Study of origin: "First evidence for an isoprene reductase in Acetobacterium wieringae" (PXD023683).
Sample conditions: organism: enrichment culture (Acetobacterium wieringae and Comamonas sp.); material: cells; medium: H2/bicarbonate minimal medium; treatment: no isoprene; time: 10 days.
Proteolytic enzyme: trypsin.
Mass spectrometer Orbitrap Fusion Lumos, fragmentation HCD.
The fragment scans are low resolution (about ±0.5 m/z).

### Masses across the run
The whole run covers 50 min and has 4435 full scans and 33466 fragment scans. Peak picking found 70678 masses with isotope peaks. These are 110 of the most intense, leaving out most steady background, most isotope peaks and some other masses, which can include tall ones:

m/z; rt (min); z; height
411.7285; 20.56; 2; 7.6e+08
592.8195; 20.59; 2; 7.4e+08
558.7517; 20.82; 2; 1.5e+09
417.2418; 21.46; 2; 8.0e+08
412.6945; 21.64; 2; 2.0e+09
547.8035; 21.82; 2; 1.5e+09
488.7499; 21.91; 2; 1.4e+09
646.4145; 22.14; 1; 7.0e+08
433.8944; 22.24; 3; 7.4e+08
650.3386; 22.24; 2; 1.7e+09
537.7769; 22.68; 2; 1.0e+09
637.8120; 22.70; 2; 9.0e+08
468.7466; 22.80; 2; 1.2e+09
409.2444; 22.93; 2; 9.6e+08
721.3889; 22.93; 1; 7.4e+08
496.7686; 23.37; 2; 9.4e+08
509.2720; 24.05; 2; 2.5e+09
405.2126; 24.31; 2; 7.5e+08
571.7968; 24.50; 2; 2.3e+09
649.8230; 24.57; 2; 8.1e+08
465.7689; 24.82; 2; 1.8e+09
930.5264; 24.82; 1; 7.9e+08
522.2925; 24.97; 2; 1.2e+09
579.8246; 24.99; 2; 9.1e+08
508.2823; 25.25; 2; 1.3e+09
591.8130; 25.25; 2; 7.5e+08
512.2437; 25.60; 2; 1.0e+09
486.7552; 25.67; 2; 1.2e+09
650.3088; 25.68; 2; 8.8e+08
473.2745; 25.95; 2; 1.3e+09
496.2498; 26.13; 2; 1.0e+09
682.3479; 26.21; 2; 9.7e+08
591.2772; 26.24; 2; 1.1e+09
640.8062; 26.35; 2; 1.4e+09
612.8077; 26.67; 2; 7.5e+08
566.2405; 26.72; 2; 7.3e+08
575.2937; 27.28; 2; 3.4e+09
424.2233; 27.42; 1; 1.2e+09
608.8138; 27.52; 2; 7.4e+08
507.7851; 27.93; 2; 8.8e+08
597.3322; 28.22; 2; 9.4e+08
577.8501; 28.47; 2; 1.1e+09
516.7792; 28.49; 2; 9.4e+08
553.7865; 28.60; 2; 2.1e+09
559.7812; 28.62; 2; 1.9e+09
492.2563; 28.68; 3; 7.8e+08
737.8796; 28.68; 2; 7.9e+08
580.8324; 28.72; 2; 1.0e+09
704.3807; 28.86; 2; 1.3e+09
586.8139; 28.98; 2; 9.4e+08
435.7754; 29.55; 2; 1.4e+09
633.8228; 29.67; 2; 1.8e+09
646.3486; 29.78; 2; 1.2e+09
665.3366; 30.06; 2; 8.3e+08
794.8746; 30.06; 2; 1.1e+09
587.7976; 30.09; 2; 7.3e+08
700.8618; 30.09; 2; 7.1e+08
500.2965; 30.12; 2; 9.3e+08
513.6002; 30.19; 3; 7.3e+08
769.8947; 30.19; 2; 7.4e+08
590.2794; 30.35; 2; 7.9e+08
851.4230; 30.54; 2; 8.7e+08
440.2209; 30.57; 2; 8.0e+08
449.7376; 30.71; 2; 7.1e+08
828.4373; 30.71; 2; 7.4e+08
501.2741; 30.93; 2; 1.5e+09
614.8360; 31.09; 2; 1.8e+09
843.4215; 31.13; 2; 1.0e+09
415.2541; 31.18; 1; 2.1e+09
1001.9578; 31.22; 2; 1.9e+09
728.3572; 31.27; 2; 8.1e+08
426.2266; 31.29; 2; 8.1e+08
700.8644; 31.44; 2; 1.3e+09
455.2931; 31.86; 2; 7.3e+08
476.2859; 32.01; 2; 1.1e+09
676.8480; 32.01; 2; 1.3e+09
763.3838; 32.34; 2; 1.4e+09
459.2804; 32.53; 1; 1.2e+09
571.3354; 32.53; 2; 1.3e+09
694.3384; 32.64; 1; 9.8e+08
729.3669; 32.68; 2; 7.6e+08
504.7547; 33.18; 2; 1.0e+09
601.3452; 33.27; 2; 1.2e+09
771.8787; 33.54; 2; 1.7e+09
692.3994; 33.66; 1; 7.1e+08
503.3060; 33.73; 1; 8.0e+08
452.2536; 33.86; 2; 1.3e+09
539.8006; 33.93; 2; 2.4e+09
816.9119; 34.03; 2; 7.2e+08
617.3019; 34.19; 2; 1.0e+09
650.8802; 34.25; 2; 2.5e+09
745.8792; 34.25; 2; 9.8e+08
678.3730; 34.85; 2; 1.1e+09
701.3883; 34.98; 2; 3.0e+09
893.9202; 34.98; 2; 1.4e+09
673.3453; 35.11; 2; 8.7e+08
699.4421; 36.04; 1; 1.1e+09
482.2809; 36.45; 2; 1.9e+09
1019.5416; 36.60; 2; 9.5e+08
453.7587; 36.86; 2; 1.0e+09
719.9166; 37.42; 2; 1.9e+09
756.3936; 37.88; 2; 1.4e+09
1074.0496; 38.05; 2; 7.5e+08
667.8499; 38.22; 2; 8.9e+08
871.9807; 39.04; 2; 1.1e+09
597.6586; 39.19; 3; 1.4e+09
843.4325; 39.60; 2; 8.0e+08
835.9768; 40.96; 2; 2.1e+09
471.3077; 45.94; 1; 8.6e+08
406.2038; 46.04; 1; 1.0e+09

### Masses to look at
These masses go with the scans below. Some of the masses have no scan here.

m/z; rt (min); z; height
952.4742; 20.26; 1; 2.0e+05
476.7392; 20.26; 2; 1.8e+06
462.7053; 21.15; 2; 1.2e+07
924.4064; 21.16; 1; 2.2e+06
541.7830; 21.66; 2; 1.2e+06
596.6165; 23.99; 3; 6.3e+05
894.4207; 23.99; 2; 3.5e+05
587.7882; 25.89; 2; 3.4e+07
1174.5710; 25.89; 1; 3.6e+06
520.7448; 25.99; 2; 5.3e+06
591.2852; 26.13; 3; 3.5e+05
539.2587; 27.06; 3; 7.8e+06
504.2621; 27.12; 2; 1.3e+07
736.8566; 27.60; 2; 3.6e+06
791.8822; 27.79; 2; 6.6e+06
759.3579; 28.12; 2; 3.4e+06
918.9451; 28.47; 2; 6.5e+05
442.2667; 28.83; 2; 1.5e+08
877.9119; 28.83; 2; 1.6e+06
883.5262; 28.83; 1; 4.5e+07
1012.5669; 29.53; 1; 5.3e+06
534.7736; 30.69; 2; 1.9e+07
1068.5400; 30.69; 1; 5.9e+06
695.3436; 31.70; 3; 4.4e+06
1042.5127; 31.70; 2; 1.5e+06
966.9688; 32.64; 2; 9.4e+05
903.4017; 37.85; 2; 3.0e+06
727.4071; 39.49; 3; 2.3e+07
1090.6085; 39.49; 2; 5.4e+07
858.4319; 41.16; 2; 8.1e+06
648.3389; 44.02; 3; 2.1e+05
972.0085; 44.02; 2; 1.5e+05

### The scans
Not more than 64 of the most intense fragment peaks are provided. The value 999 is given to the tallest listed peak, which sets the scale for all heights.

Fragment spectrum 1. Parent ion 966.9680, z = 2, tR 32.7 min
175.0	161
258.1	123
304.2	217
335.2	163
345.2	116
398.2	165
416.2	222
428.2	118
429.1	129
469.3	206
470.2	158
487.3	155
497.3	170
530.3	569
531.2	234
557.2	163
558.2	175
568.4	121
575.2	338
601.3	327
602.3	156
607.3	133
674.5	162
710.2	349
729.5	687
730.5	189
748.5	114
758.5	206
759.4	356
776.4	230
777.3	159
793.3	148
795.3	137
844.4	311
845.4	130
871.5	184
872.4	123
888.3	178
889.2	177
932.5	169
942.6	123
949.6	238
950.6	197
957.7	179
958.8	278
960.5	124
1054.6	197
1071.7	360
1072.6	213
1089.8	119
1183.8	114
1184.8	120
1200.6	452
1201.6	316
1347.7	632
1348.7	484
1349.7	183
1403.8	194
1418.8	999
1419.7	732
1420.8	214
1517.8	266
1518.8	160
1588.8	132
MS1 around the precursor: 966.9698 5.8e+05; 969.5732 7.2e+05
Annotated peaks: y2 304.2, b4 345.2, b5-H2O 398.2, b5 416.2, a6 487.3, b6-H2O 497.3, y4 530.3, y4 isotope 531.2, b7-H2O 568.4, y5 601.3, y5 isotope 602.3, y11^2+ 674.5, y12^2+ 710.2, y6 729.5, y6 isotope 730.5, y13^2+ 759.4, y7 844.4, y7 isotope 845.4, y16^2+ 888.3, y8 957.7, y9-NH3 1054.6, y9 1071.7, y9 isotope 1072.6, y10 1200.6, y10 isotope 1201.6, y11 1347.7, y11 isotope 1348.7, b14 1403.8, y12 1418.8, y12 isotope 1419.7, y13 1517.8, y13 isotope 1518.8, y14 1588.8
Possible peptides:
  GTGEAVAFENIDKAPEER: 99%

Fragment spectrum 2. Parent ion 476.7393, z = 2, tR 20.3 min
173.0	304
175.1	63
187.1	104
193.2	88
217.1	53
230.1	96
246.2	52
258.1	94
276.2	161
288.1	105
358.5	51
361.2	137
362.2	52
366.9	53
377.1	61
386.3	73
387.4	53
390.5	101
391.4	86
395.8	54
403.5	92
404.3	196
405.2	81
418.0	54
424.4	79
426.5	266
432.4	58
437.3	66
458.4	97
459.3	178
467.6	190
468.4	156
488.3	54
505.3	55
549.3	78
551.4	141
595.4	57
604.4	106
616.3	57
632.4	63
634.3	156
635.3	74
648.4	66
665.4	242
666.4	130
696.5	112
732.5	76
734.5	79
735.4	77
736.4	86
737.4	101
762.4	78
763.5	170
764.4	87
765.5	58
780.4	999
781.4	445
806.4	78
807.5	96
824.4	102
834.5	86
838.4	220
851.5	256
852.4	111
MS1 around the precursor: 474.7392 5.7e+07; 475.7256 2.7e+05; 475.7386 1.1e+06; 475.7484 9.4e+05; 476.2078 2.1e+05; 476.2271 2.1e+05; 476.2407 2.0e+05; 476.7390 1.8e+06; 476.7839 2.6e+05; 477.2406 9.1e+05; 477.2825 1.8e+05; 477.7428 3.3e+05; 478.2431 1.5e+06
Annotated peaks: b2 173.0, y2 276.2, b3 288.1, y3-H2O 386.3, y3 404.3, y7^2+ 426.5, b5 549.3, y4 551.4, y5-NH3 648.4, y5 665.4, y5 isotope 666.4, y6-H2O 762.4, y6 780.4, y6 isotope 781.4, b7 806.4, y7 851.5, y7 isotope 852.4
Possible peptides:
  TADNFKEK: 98%

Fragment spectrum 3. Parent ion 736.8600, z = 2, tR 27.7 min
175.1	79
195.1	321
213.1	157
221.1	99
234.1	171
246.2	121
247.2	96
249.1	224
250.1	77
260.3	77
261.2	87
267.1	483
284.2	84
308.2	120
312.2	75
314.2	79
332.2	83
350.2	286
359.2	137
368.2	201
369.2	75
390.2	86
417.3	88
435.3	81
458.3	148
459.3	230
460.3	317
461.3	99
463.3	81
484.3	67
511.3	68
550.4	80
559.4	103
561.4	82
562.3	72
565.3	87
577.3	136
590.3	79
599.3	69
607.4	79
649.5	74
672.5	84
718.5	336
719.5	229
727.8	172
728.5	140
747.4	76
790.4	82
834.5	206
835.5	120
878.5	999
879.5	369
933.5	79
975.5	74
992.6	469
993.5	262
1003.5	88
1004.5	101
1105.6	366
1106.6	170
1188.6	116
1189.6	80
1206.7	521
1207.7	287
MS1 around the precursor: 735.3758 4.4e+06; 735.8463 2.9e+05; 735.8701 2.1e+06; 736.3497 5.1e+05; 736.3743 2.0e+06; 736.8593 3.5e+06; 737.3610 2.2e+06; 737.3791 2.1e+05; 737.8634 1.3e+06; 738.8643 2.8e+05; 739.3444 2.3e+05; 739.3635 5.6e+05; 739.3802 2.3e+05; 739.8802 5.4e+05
Annotated peaks: y1 175.1, b2-H2O 249.1, b2 267.1, b3-H2O 350.2, b3 368.2, b7^2+ 390.2, y3-NH3 435.3, b4-H2O 463.3, b9^2+ 511.3, y4 565.3, b5-H2O 577.3, y11^2+ 672.5, p-H2O^2+ 727.8, y7 878.5, y7 isotope 879.5, y8-NH3 975.5, y8 992.6, y8 isotope 993.5, b9-H2O 1003.5, b9-NH3 1004.5, y9 1105.6, y9 isotope 1106.6, y10-H2O 1188.6, y10 1206.7, y10 isotope 1207.7
Possible peptides:
  EHTLNPSEINYR: 99%

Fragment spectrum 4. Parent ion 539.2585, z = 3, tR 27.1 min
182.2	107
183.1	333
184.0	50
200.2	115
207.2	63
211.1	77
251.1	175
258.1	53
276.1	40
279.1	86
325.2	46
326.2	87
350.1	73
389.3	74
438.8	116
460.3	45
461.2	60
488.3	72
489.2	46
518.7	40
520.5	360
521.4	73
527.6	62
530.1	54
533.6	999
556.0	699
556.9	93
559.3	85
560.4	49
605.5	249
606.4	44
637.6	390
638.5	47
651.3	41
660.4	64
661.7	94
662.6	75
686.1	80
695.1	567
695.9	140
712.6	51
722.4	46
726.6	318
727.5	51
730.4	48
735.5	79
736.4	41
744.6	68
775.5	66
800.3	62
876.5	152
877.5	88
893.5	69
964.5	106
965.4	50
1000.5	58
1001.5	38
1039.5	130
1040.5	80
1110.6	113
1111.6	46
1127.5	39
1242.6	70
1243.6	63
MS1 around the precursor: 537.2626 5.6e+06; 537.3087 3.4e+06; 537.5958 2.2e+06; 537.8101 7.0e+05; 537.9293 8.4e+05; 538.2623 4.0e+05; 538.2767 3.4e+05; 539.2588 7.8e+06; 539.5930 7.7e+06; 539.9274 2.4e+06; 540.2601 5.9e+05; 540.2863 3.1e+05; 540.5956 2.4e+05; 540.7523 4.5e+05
Annotated peaks: a2 200.2, b2-NH3 211.1, y2-H2O 258.1, y2 276.1, b3-H2O 325.2, b3-NH3 326.2, y3 389.3, y7^2+ 438.8, b4-H2O 488.3, y8^2+ 520.5, p-H2O^3+ 533.6, y9^2+ 556.0, b5-H2O 559.3, b10-H2O^2+ 605.5, y10^2+ 637.6, y5 660.4, y11-H2O^2+ 686.1, y11^2+ 695.1, b6-H2O 722.4, b12-H2O^2+ 726.6, y12^2+ 744.6, y6 775.5, y7 876.5, y7 isotope 877.5, y8 1039.5, y8 isotope 1040.5, y9 1110.6, y9 isotope 1111.6
Possible peptides:
  QVDYAYTDRDLEK: 99%

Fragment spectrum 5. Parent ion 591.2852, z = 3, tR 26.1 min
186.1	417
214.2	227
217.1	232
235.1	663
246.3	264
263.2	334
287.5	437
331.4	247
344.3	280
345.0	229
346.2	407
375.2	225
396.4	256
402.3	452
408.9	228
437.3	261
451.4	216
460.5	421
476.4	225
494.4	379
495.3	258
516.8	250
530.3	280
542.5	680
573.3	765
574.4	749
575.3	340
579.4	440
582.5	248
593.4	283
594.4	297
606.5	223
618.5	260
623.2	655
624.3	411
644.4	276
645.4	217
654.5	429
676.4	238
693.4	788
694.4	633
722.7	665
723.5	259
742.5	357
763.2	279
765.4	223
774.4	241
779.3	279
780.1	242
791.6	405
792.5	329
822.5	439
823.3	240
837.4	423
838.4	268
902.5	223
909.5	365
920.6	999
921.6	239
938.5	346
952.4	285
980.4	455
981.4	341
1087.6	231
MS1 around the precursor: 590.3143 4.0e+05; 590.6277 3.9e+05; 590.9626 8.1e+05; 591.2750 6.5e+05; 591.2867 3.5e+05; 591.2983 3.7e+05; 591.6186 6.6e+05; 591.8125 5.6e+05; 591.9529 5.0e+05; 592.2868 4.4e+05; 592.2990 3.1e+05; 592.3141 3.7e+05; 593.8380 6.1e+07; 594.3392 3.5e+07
Annotated peaks: b2 186.1, y2-H2O 214.2, y5 579.4, b6 594.4, b7-NH3 or y6-H2O 676.4, b7 693.4, y7 765.4, b8-H2O 774.4, y8 or y17^2+ 822.5, y9 909.5, y10 980.4, y10 isotope 981.4
Possible peptides:
  QGHTAVVVASGADSEMGR: 99%

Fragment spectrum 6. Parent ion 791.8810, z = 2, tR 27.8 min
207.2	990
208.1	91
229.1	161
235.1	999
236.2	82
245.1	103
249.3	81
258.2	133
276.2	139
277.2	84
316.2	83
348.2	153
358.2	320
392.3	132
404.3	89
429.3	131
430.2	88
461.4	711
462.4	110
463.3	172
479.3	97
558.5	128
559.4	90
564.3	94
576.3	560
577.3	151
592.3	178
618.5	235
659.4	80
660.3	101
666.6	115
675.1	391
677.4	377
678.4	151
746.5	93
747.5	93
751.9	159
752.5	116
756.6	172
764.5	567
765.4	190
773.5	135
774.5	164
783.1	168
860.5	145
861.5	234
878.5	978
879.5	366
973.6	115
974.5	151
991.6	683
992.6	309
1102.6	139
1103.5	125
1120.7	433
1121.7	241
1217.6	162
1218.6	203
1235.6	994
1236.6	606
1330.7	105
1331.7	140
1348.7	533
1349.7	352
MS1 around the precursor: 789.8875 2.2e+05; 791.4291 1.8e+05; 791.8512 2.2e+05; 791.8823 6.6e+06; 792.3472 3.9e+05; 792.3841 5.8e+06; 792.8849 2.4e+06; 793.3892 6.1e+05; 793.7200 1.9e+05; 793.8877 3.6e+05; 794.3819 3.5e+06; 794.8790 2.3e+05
Annotated peaks: a2 207.2, b2 235.1, y2-H2O 258.2, y2 276.2, b3 348.2, y3 404.3, y4 461.4, y4 isotope 462.4, b4 463.3, a5 564.3, y5 576.3, y5 isotope 577.3, b5 592.3, y11^2+ 618.5, y6-H2O 659.4, y6-NH3 660.3, y12^2+ 675.1, y6 677.4, y6 isotope 678.4, y7-H2O 746.5, y13^2+ 756.6, y7 764.5, y7 isotope 765.4, p-H2O^2+ 783.1, y8-H2O 860.5, y8-NH3 861.5, y8 878.5, y8 isotope 879.5, y9-H2O 973.6, y9-NH3 974.5, y9 991.6, y9 isotope 992.6, y10-H2O 1102.6, y10 1120.7, y10 isotope 1121.7, y11-H2O 1217.6, y11-NH3 1218.6, y11 1235.6, y11 isotope 1236.6, y12-H2O 1330.7, y12-NH3 1331.7, y12 1348.7, y12 isotope 1349.7
Possible peptides:
  AYLDELNSTN[Deamidated]GKEK: 98%

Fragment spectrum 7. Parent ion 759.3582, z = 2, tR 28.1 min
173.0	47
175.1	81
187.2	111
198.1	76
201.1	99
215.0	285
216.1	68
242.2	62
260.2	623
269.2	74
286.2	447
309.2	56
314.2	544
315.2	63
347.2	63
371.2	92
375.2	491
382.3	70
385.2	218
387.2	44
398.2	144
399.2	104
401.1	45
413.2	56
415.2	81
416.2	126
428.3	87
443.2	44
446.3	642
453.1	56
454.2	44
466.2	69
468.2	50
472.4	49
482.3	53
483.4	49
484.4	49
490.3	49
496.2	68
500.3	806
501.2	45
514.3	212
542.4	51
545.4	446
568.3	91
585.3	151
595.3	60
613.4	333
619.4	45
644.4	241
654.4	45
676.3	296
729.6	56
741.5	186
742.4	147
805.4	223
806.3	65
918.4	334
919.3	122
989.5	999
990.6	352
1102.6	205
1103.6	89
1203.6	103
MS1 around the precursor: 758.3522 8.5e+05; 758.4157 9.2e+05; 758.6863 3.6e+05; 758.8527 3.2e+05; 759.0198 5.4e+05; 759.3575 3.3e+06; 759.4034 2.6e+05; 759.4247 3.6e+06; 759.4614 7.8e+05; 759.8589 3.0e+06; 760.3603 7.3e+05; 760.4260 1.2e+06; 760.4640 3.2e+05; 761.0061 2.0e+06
Annotated peaks: a2 173.0, y1 175.1, b2 201.1, y2-H2O 286.2, b3 315.2, y3 375.2, b4-H2O 398.2, b4 416.2, y4-H2O 472.4, y4 490.3, y5 619.4, y6 676.3, y7 805.4, y7 isotope 806.3, y8 918.4, y8 isotope 919.3, y9 989.5, y9 isotope 990.6, y10 1102.6, y10 isotope 1103.6, y11 1203.6
Possible peptides:
  AENTIALEGEDAER: 99%

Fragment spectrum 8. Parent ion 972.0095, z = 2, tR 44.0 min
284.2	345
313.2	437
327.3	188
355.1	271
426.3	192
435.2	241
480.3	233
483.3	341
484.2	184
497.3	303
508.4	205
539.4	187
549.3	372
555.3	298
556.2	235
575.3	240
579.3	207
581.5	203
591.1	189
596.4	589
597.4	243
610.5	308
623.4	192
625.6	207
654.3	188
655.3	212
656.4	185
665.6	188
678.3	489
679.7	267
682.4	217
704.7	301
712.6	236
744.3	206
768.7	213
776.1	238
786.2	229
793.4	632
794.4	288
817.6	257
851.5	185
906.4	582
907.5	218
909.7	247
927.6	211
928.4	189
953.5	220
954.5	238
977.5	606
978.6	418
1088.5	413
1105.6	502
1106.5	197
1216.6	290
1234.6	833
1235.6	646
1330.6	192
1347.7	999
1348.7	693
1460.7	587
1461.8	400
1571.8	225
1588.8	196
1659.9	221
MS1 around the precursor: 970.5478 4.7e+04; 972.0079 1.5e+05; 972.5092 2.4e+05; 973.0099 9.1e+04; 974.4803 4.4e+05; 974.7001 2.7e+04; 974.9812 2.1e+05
Annotated peaks: b3 284.2, a4 327.3, b4 355.1, y4 435.2, y9-H2O^2+ 480.3, b5 483.3, y5 549.3, b6-NH3 579.3, b6 596.4, b6 isotope 597.4, y6 678.3, y7 793.4, y7 isotope 794.4, y8 906.4, y8 isotope 907.5, y9 977.5, y9 isotope 978.6, y10-NH3 1088.5, y10 1105.6, y10 isotope 1106.5, y11-H2O 1216.6, y11 1234.6, y11 isotope 1235.6, y12-NH3 1330.6, y12 1347.7, y12 isotope 1348.7, y13 1460.7, y13 isotope 1461.8, y14-NH3 1571.8, y14 1588.8, y15 1659.9
Possible peptides:
  VALAQLLEQALDENNSSK: 99%

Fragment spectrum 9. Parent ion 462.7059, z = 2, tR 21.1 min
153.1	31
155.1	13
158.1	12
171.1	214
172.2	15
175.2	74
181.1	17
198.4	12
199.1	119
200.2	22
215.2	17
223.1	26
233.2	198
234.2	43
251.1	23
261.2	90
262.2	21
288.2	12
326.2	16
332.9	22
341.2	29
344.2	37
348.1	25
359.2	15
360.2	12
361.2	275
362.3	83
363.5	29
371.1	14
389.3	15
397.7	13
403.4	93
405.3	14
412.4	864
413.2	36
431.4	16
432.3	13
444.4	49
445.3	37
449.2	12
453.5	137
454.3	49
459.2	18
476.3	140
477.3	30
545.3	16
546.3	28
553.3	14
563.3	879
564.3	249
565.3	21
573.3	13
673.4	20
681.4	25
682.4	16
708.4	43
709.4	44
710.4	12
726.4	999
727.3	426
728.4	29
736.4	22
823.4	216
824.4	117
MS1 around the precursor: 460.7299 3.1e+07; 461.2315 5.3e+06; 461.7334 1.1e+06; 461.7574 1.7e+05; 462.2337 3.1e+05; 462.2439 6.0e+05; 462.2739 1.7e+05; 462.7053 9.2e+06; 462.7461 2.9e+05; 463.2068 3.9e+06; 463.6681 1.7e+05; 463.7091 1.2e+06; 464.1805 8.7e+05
Annotated peaks: a2 171.1, y1 175.2, b2 199.1, y3 361.2, b3 362.3, y7-H2O^2+ 403.4, y7^2+ 412.4, p-H2O^2+ 453.5, y4 476.3, y4 isotope 477.3, y5 563.3, y6-H2O 708.4, y6-NH3 709.4, y6-NH3 isotope 710.4, y6 726.4, y6 isotope 727.3, y7 823.4, y7 isotope 824.4
Possible peptides:
  TPYSDGER: 99%

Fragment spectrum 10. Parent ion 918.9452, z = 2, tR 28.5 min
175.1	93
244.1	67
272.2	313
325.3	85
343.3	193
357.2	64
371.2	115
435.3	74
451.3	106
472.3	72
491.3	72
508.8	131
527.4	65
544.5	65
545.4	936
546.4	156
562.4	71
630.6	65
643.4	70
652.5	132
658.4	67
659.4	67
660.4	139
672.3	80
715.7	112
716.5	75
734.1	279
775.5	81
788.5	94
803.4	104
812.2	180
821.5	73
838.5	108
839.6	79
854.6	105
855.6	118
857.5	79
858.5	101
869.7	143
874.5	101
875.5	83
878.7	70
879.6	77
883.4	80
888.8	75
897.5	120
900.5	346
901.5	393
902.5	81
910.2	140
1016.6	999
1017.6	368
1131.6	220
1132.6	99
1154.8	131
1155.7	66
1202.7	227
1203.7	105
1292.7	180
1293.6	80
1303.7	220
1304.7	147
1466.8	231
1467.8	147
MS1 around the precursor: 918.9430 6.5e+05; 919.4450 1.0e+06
Annotated peaks: y1 175.1, a3 244.1, b3 272.2, a4 343.3, b4 371.2, y8-H2O^2+ 451.3, y9^2+ 508.8, y5-H2O 527.4, y5 545.4, y5 isotope 546.4, y12^2+ 652.5, y6 660.4, y13^2+ 734.1, y7 788.5, b8-H2O 803.4, y15^2+ 812.2, b8 821.5, y16^2+ 869.7, b9-H2O 900.5, p-H2O^2+ 910.2, y9 1016.6, y9 isotope 1017.6, y10 1131.6, y10 isotope 1132.6, y11 1202.7, y11 isotope 1203.7, b12 1292.7, b12 isotope 1293.6, y12 1303.7, y12 isotope 1304.7, y13 1466.8, y13 isotope 1467.8
Possible peptides:
  VDGVYTADPMKDPTATR: 99%

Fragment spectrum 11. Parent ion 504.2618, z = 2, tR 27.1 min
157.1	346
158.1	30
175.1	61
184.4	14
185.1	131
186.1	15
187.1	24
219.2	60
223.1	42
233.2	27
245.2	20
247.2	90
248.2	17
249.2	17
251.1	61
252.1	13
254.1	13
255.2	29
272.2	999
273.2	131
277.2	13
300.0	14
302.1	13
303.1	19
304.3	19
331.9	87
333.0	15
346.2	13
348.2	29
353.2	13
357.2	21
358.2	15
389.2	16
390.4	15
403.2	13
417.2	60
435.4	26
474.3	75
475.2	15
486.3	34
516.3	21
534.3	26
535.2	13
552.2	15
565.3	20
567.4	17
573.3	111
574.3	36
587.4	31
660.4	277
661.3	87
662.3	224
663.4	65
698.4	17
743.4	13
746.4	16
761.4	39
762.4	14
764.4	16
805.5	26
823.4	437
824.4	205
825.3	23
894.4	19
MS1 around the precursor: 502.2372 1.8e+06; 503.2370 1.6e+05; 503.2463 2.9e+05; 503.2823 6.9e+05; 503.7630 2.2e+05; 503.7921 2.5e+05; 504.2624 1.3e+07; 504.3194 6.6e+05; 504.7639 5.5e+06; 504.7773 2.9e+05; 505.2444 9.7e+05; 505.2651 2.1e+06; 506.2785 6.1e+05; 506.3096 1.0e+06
Annotated peaks: a2 or y1-H2O 157.1, y1 175.1, b2 185.1, y2-NH3 255.2, y2 272.2, b3 348.2, b4-H2O 417.2, b4 435.4, y4 474.3, y4 isotope 475.2, b5-H2O 516.3, b5 534.3, b5 isotope 535.2, y5 573.3, y5 isotope 574.3, y6 660.4, y6 isotope 661.3, y7 823.4, y7 isotope 824.4
Possible peptides:
  AIYSVSDPR: 99%

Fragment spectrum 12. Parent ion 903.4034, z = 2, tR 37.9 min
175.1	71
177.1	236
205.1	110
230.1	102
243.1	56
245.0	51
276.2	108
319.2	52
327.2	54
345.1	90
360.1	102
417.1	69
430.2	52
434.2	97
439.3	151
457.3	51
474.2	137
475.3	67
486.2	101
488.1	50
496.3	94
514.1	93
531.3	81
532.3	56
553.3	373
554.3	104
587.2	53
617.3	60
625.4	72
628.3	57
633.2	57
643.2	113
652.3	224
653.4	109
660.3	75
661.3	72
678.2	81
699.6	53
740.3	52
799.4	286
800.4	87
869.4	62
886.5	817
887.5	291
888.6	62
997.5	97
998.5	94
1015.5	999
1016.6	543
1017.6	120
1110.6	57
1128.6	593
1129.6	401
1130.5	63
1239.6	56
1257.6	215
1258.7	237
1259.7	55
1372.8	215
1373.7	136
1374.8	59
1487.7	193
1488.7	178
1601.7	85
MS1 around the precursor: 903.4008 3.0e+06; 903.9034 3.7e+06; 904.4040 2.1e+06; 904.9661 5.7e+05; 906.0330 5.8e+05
Annotated peaks: y1 175.1, a2 177.1, b2 205.1, y2 276.2, b3 319.2, b4-NH3 417.1, b4 434.2, y3 439.3, b5-H2O 531.3, y4 553.3, y4 isotope 554.3, y5 652.3, y5 isotope 653.4, b6-H2O 660.3, b6 678.2, y6 799.4, y6 isotope 800.4, y7-NH3 869.4, y7 886.5, y7 isotope 887.5, y8-H2O 997.5, y8 1015.5, y8 isotope 1016.6, y9-H2O 1110.6, y9 1128.6, y9 isotope 1129.6, y10-H2O 1239.6, y10 1257.6, y11 1372.8, y11 isotope 1373.7, y12 1487.7, y12 isotope 1488.7, y13 1601.7
Possible peptides:
  GFNDDEIESFVNYTR: 99%

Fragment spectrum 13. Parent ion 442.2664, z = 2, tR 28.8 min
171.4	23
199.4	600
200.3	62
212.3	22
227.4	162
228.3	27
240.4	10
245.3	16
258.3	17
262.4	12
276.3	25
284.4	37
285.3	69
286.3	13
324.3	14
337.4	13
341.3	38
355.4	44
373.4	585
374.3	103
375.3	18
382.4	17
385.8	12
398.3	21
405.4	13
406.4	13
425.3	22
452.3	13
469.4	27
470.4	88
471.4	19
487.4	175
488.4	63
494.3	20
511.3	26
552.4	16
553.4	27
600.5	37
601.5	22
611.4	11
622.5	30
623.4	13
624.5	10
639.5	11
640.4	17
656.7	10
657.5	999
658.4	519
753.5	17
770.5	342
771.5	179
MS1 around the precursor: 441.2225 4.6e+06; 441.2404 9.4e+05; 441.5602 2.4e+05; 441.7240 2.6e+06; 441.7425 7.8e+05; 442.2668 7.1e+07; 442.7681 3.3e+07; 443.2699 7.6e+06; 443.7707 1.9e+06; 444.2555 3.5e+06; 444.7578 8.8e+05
Annotated peaks: a2 199.4, b2 227.4, y2 276.3, b3 284.4, y3-H2O 355.4, y3 373.4, y3 isotope 374.3, y4-H2O 469.4, y4-NH3 470.4, y4-NH3 isotope 471.4, y4 487.4, y4 isotope 488.4, b5-NH3 494.3, b5 511.3, y5 600.5, y6 657.5, y6 isotope 658.4, y7 770.5, y7 isotope 771.5
Possible peptides:
  IIGINPEK: 99%

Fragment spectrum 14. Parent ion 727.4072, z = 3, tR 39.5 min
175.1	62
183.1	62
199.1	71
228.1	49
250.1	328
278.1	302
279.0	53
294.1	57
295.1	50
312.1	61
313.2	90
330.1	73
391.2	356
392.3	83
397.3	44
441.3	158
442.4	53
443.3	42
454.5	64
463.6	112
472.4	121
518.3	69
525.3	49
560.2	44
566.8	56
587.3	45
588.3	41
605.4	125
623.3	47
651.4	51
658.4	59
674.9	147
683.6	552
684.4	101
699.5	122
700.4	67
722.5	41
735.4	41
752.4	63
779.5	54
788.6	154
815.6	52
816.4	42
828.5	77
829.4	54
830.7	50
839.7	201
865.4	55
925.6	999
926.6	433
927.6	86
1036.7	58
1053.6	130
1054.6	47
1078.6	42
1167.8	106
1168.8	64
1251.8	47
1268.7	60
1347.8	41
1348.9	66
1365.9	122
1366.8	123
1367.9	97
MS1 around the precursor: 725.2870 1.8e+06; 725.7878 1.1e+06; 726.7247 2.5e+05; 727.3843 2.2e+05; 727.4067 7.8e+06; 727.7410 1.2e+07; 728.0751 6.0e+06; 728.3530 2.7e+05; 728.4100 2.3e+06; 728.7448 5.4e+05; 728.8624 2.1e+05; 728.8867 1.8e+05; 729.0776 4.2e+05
Annotated peaks: y1 175.1, a2 250.1, b2 278.1, b3 391.2, b3 isotope 392.3, y8^2+ 463.6, y4 472.4, y9-H2O^2+ 518.3, b5-H2O 587.3, b5 605.4, y12^2+ 683.6, y6 699.5, y6 isotope 700.4, y14-H2O^2+ 779.5, y14^2+ 788.6, b7 815.6, y7 828.5, y8 925.6, y8 isotope 926.6, y9-NH3 1036.7, y9 1053.6, y9 isotope 1054.6, y10 1167.8, y10 isotope 1168.8, y11 1268.7, y12-H2O 1347.8, y12 1365.9, y12 isotope 1366.8
Possible peptides:
  NYILTPLPTNQPENIALIR: 99%

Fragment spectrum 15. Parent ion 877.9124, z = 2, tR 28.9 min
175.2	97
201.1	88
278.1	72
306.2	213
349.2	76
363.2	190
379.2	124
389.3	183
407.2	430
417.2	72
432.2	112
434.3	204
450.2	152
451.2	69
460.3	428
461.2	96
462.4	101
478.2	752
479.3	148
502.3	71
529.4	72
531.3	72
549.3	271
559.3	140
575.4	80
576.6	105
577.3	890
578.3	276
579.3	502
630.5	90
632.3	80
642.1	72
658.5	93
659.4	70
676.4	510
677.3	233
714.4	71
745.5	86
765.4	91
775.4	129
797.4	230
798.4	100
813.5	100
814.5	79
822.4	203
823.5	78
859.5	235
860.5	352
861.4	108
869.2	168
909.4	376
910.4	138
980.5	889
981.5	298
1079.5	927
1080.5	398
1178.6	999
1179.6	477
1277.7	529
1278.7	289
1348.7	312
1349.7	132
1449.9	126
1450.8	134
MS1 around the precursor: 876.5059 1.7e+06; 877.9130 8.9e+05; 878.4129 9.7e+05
Relative to scan 5, this peptide measures about 17.02 Da lighter. The peaks in common include that scan's y5, y7, y9 and y10. Shifted by that mass: scan 5's b6 to 577.3, b7 to 676.4.
Annotated peaks: y1 175.2, a3 278.1, b3 306.2, y3 363.2, a4 379.2, b4-H2O 389.3, b4 407.2, a5 450.2, b5-H2O 460.3, b5 478.2, b5 isotope 479.3, a6 549.3, b6-H2O 559.3, b6 577.3, b6 isotope 578.3, y5 579.3, y13-H2O^2+ 630.5, b14^2+ 632.3, b7-H2O 658.5, b7 676.4, y7 765.4, b8 775.4, y17-H2O^2+ 813.5, y8 822.4, y8 isotope 823.5, p-H2O^2+ 869.2, y9 909.4, y9 isotope 910.4, y10 980.5, y10 isotope 981.5, y11 1079.5, y11 isotope 1080.5, y12 1178.6, y12 isotope 1179.6, y13 1277.7, y13 isotope 1278.7, y14 1348.7, y14 isotope 1349.7, y15 1449.9, y15 isotope 1450.8
Possible peptides:
  [Gln->pyro-Glu]-QGHTAVVVASGADSEMGR: 99%

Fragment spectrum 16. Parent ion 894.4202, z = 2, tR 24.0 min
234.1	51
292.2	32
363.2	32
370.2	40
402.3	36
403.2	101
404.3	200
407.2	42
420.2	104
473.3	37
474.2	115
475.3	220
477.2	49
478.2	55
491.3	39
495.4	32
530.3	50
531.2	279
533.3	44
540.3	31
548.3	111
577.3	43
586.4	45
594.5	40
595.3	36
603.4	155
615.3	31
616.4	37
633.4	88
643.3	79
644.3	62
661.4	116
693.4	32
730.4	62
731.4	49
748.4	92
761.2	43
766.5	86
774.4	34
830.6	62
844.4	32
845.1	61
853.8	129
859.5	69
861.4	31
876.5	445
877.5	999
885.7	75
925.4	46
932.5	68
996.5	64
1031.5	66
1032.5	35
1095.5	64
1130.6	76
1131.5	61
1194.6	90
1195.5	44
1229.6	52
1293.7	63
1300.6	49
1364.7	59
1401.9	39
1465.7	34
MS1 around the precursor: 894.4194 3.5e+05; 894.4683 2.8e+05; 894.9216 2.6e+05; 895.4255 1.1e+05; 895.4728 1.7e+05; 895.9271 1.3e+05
Against scan 5, the neutral mass is about 15.99 Da heavier. Recurring here: that scan's b6. Moved by the same mass: scan 5's y9 to 925.4, y10 to 996.5.
Annotated peaks: b4-NH3 407.2, b5-H2O 477.2, b5-NH3 478.2, y4-NH3 491.3, b5 495.4, y11^2+ 548.3, b6 594.5, b8-H2O 774.4, y17^2+ 830.6, y9 925.4, b10-H2O 932.5, y10 996.5, y11 1095.5, y12 1194.6, y12 isotope 1195.5, y13 1293.7, y14 1364.7, y15 1465.7
Possible peptides:
  QGHTAVVVASGADSEM[Oxidation]GR: 99%

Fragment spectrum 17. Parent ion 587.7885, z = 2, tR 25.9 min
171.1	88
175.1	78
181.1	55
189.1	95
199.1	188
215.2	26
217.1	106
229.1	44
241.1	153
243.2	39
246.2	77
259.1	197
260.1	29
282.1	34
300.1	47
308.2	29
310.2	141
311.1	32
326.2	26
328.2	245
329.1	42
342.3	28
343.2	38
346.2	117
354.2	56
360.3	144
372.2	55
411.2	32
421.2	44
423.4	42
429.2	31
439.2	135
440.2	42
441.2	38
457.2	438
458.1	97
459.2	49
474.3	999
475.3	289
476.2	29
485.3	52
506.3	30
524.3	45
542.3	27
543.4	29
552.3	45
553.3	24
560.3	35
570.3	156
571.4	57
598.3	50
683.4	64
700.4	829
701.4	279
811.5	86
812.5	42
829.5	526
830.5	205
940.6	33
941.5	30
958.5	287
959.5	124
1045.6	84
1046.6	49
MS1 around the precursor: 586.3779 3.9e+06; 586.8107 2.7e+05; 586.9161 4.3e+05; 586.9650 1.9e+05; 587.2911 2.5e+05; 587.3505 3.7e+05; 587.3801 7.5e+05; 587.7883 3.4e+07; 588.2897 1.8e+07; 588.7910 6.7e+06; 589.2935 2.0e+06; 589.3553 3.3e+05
Annotated peaks: y1 175.1, a2 189.1, b2-H2O 199.1, b2 217.1, y2-NH3 229.1, y2 246.2, b3-H2O 328.2, y3-H2O 342.3, y3-NH3 343.2, b3 346.2, y3 360.3, b4-H2O 457.2, b4-H2O isotope 458.1, y4 474.3, b4 475.3, b4 isotope 476.2, a5 560.3, b5-H2O or y5-NH3 570.3, y6 700.4, b6 701.4, y7-H2O 811.5, y7 829.5, y7 isotope 830.5, y8-H2O 940.6, y8 958.5, y8 isotope 959.5, y9 1045.6, y9 isotope 1046.6
Possible peptides:
  ESEELINNAR: 99%

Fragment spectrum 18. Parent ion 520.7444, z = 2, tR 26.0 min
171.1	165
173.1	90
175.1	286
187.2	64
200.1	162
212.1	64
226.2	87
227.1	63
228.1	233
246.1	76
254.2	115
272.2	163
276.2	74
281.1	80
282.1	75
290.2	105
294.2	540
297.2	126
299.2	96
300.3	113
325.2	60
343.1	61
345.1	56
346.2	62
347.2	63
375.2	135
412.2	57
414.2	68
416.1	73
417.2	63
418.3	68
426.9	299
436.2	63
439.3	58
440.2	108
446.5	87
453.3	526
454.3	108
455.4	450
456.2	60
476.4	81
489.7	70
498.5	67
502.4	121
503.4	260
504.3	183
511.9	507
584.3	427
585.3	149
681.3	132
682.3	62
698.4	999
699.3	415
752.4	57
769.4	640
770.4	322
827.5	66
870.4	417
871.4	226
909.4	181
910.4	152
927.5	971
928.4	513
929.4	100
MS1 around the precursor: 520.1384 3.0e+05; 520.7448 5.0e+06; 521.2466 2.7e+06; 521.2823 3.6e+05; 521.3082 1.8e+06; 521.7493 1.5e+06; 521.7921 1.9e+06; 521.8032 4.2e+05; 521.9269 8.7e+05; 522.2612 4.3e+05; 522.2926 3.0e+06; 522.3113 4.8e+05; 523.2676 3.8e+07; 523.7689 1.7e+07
Annotated peaks: b2 171.1, y1 175.1, b3-H2O 254.2, b3 272.2, y2 290.2, b4-H2O 325.2, b4 343.1, y7-H2O^2+ 426.9, b5-H2O 439.3, b5-NH3 440.2, y3 453.3, y3 isotope 454.3, p-H2O^2+ 511.9, y4 584.3, y4 isotope 585.3, y5-NH3 681.3, y5-NH3 isotope 682.3, y5 698.4, y5 isotope 699.3, y6-NH3 752.4, y6 769.4, y6 isotope 770.4, y7 870.4, y7 isotope 871.4, y8-H2O 909.4, y8 927.5, y8 isotope 928.4
Possible peptides:
  LGTANMYDR: 99%

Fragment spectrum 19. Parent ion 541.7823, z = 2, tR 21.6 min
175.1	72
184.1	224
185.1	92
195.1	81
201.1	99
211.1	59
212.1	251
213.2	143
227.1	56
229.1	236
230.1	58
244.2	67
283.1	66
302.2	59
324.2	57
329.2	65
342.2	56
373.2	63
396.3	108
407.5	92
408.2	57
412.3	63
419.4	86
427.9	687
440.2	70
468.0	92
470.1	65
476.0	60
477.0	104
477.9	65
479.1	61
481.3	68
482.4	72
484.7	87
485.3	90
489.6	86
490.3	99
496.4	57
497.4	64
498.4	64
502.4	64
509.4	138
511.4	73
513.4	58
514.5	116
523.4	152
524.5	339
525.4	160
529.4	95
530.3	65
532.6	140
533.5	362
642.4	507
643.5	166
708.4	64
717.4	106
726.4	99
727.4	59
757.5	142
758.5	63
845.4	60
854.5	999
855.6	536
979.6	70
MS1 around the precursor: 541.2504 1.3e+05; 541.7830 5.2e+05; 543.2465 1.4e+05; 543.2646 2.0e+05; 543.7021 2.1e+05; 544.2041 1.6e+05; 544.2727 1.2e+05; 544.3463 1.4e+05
Annotated peaks: a2 201.1, b2-H2O 211.1, b2-NH3 212.1, b2 229.1, y3 373.2, y7^2+ 427.9, y4-H2O 511.4, y4 529.4, y5 642.4, y5 isotope 643.5, y6 757.5, y6 isotope 758.5, y7 854.5, y7 isotope 855.6
Possible peptides:
  NNPDIRPEK: 95%

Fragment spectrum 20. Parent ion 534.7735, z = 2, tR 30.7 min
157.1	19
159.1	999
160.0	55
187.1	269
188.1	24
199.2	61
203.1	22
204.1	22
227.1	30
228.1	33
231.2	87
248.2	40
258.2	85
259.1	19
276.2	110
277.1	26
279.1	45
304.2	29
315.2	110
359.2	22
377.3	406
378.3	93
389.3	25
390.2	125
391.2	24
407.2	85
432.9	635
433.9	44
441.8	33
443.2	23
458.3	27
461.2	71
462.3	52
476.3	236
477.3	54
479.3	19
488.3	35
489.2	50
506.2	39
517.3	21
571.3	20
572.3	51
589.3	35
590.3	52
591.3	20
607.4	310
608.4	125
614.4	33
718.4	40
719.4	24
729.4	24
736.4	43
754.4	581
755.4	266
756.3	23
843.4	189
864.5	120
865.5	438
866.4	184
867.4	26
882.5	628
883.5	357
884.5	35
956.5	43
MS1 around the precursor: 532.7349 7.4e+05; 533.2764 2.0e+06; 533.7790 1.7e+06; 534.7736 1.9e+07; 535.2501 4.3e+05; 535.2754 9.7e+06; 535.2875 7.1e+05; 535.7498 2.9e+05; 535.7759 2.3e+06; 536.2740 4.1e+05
Annotated peaks: a2 159.1, b2 187.1, y2-H2O 258.2, y2 276.2, y5^2+ 304.2, b3 315.2, y3-H2O 359.2, y3 377.3, y3 isotope 378.3, y7-H2O^2+ 432.9, y7^2+ 441.8, y4-H2O 458.3, b4 462.3, y4 476.3, y4 isotope 477.3, y5-H2O 589.3, y5-NH3 590.3, y5-NH3 isotope 591.3, y5 607.4, y5 isotope 608.4, y6-H2O 736.4, y6 754.4, y6 isotope 755.4, y7-H2O 864.5, y7-NH3 865.5, y7-NH3 isotope 866.4, y7 882.5, y7 isotope 883.5
Possible peptides:
  SVQFMVTEK: 99%

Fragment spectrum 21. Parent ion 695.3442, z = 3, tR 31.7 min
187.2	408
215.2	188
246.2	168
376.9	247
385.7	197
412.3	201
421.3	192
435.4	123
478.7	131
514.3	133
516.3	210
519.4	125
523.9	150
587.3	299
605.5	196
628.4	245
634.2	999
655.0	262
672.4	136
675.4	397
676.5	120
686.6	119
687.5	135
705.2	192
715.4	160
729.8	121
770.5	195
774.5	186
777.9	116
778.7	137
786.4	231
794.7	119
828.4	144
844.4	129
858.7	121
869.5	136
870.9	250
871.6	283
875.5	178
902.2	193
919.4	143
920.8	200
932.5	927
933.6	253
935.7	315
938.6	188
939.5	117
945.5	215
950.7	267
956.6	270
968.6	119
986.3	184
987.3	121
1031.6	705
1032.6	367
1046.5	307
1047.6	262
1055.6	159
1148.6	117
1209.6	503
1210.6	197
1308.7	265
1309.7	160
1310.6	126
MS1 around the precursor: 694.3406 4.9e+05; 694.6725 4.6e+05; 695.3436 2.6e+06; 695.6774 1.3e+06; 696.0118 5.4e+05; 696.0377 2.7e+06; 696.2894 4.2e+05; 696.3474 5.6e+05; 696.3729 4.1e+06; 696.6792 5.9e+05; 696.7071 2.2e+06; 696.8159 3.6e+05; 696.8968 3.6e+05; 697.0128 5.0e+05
Annotated peaks: a2 187.2, b2 215.2, y9^2+ 523.9, y5 587.3, y10^2+ 605.5, y11^2+ 655.0, y6 715.4, y13^2+ 777.9, y7 844.4, y15^2+ 870.9, b8 875.5, y16^2+ 935.7, y8 945.5, y17^2+ 986.3, y9 1046.5, y10 1209.6, y10 isotope 1210.6, y11 1308.7, y11 isotope 1309.7
Possible peptides:
  ITEGEFVVYTTEKPEGER: 99%

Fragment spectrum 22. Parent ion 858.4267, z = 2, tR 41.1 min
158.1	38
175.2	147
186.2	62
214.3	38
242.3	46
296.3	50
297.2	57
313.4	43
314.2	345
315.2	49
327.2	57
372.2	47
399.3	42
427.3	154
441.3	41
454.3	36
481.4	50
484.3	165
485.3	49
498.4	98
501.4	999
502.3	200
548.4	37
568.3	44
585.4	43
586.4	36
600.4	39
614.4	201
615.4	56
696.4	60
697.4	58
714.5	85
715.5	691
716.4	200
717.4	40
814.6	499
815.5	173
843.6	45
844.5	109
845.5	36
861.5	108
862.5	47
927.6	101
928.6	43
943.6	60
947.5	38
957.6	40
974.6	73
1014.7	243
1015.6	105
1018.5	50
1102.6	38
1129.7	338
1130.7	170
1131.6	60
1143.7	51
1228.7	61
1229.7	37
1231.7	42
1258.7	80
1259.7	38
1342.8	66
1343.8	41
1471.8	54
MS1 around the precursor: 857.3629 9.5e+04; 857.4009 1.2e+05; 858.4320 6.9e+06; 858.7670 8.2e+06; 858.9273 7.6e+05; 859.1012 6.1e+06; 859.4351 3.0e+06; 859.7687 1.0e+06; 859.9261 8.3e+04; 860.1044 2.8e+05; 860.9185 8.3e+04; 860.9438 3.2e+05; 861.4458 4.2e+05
Annotated peaks: y1-NH3 158.1, y1 175.2, b3-H2O 327.2, b4-NH3 441.3, y5 600.4, y6 715.5, y6 isotope 716.4, y7 844.5, y7 isotope 845.5, y8 943.6, y9 1014.7, y9 isotope 1015.6, y10 1143.7, y11 1258.7, y11 isotope 1259.7, b12 1342.8, b12 isotope 1343.8
Possible peptides:
  ETNLDEAVEDLIAQR: 99%

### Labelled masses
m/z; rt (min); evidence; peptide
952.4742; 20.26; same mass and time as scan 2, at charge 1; TADNFKEK
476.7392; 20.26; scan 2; TADNFKEK
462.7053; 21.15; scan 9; TPYSDGER
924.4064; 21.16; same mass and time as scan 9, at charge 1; TPYSDGER
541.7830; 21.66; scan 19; NNPDIRPEK
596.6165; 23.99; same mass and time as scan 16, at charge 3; QGHTAVVVASGADSEM[Oxidation]GR
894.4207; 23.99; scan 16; QGHTAVVVASGADSEM[Oxidation]GR
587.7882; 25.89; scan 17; ESEELINNAR
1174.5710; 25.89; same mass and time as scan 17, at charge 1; ESEELINNAR
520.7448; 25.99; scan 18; LGTANMYDR
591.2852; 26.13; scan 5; QGHTAVVVASGADSEMGR
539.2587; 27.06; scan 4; QVDYAYTDRDLEK
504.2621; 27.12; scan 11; AIYSVSDPR
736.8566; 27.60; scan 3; EHTLNPSEINYR
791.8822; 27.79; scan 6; AYLDELNSTN[Deamidated]GKEK
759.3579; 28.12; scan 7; AENTIALEGEDAER
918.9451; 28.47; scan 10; VDGVYTADPMKDPTATR
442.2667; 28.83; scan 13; IIGINPEK
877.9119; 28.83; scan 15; [Gln->pyro-Glu]-QGHTAVVVASGADSEMGR
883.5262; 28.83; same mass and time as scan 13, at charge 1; IIGINPEK
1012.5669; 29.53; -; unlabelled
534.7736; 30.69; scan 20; SVQFMVTEK
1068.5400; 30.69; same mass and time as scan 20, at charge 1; SVQFMVTEK
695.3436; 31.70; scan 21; ITEGEFVVYTTEKPEGER
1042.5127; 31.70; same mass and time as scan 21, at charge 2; ITEGEFVVYTTEKPEGER
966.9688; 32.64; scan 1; GTGEAVAFENIDKAPEER
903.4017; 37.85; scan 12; GFNDDEIESFVNYTR
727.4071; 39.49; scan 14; NYILTPLPTNQPENIALIR
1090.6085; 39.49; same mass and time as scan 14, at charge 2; NYILTPLPTNQPENIALIR
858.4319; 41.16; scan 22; ETNLDEAVEDLIAQR
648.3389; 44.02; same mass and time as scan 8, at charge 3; VALAQLLEQALDENNSSK
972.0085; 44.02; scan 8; VALAQLLEQALDENNSSK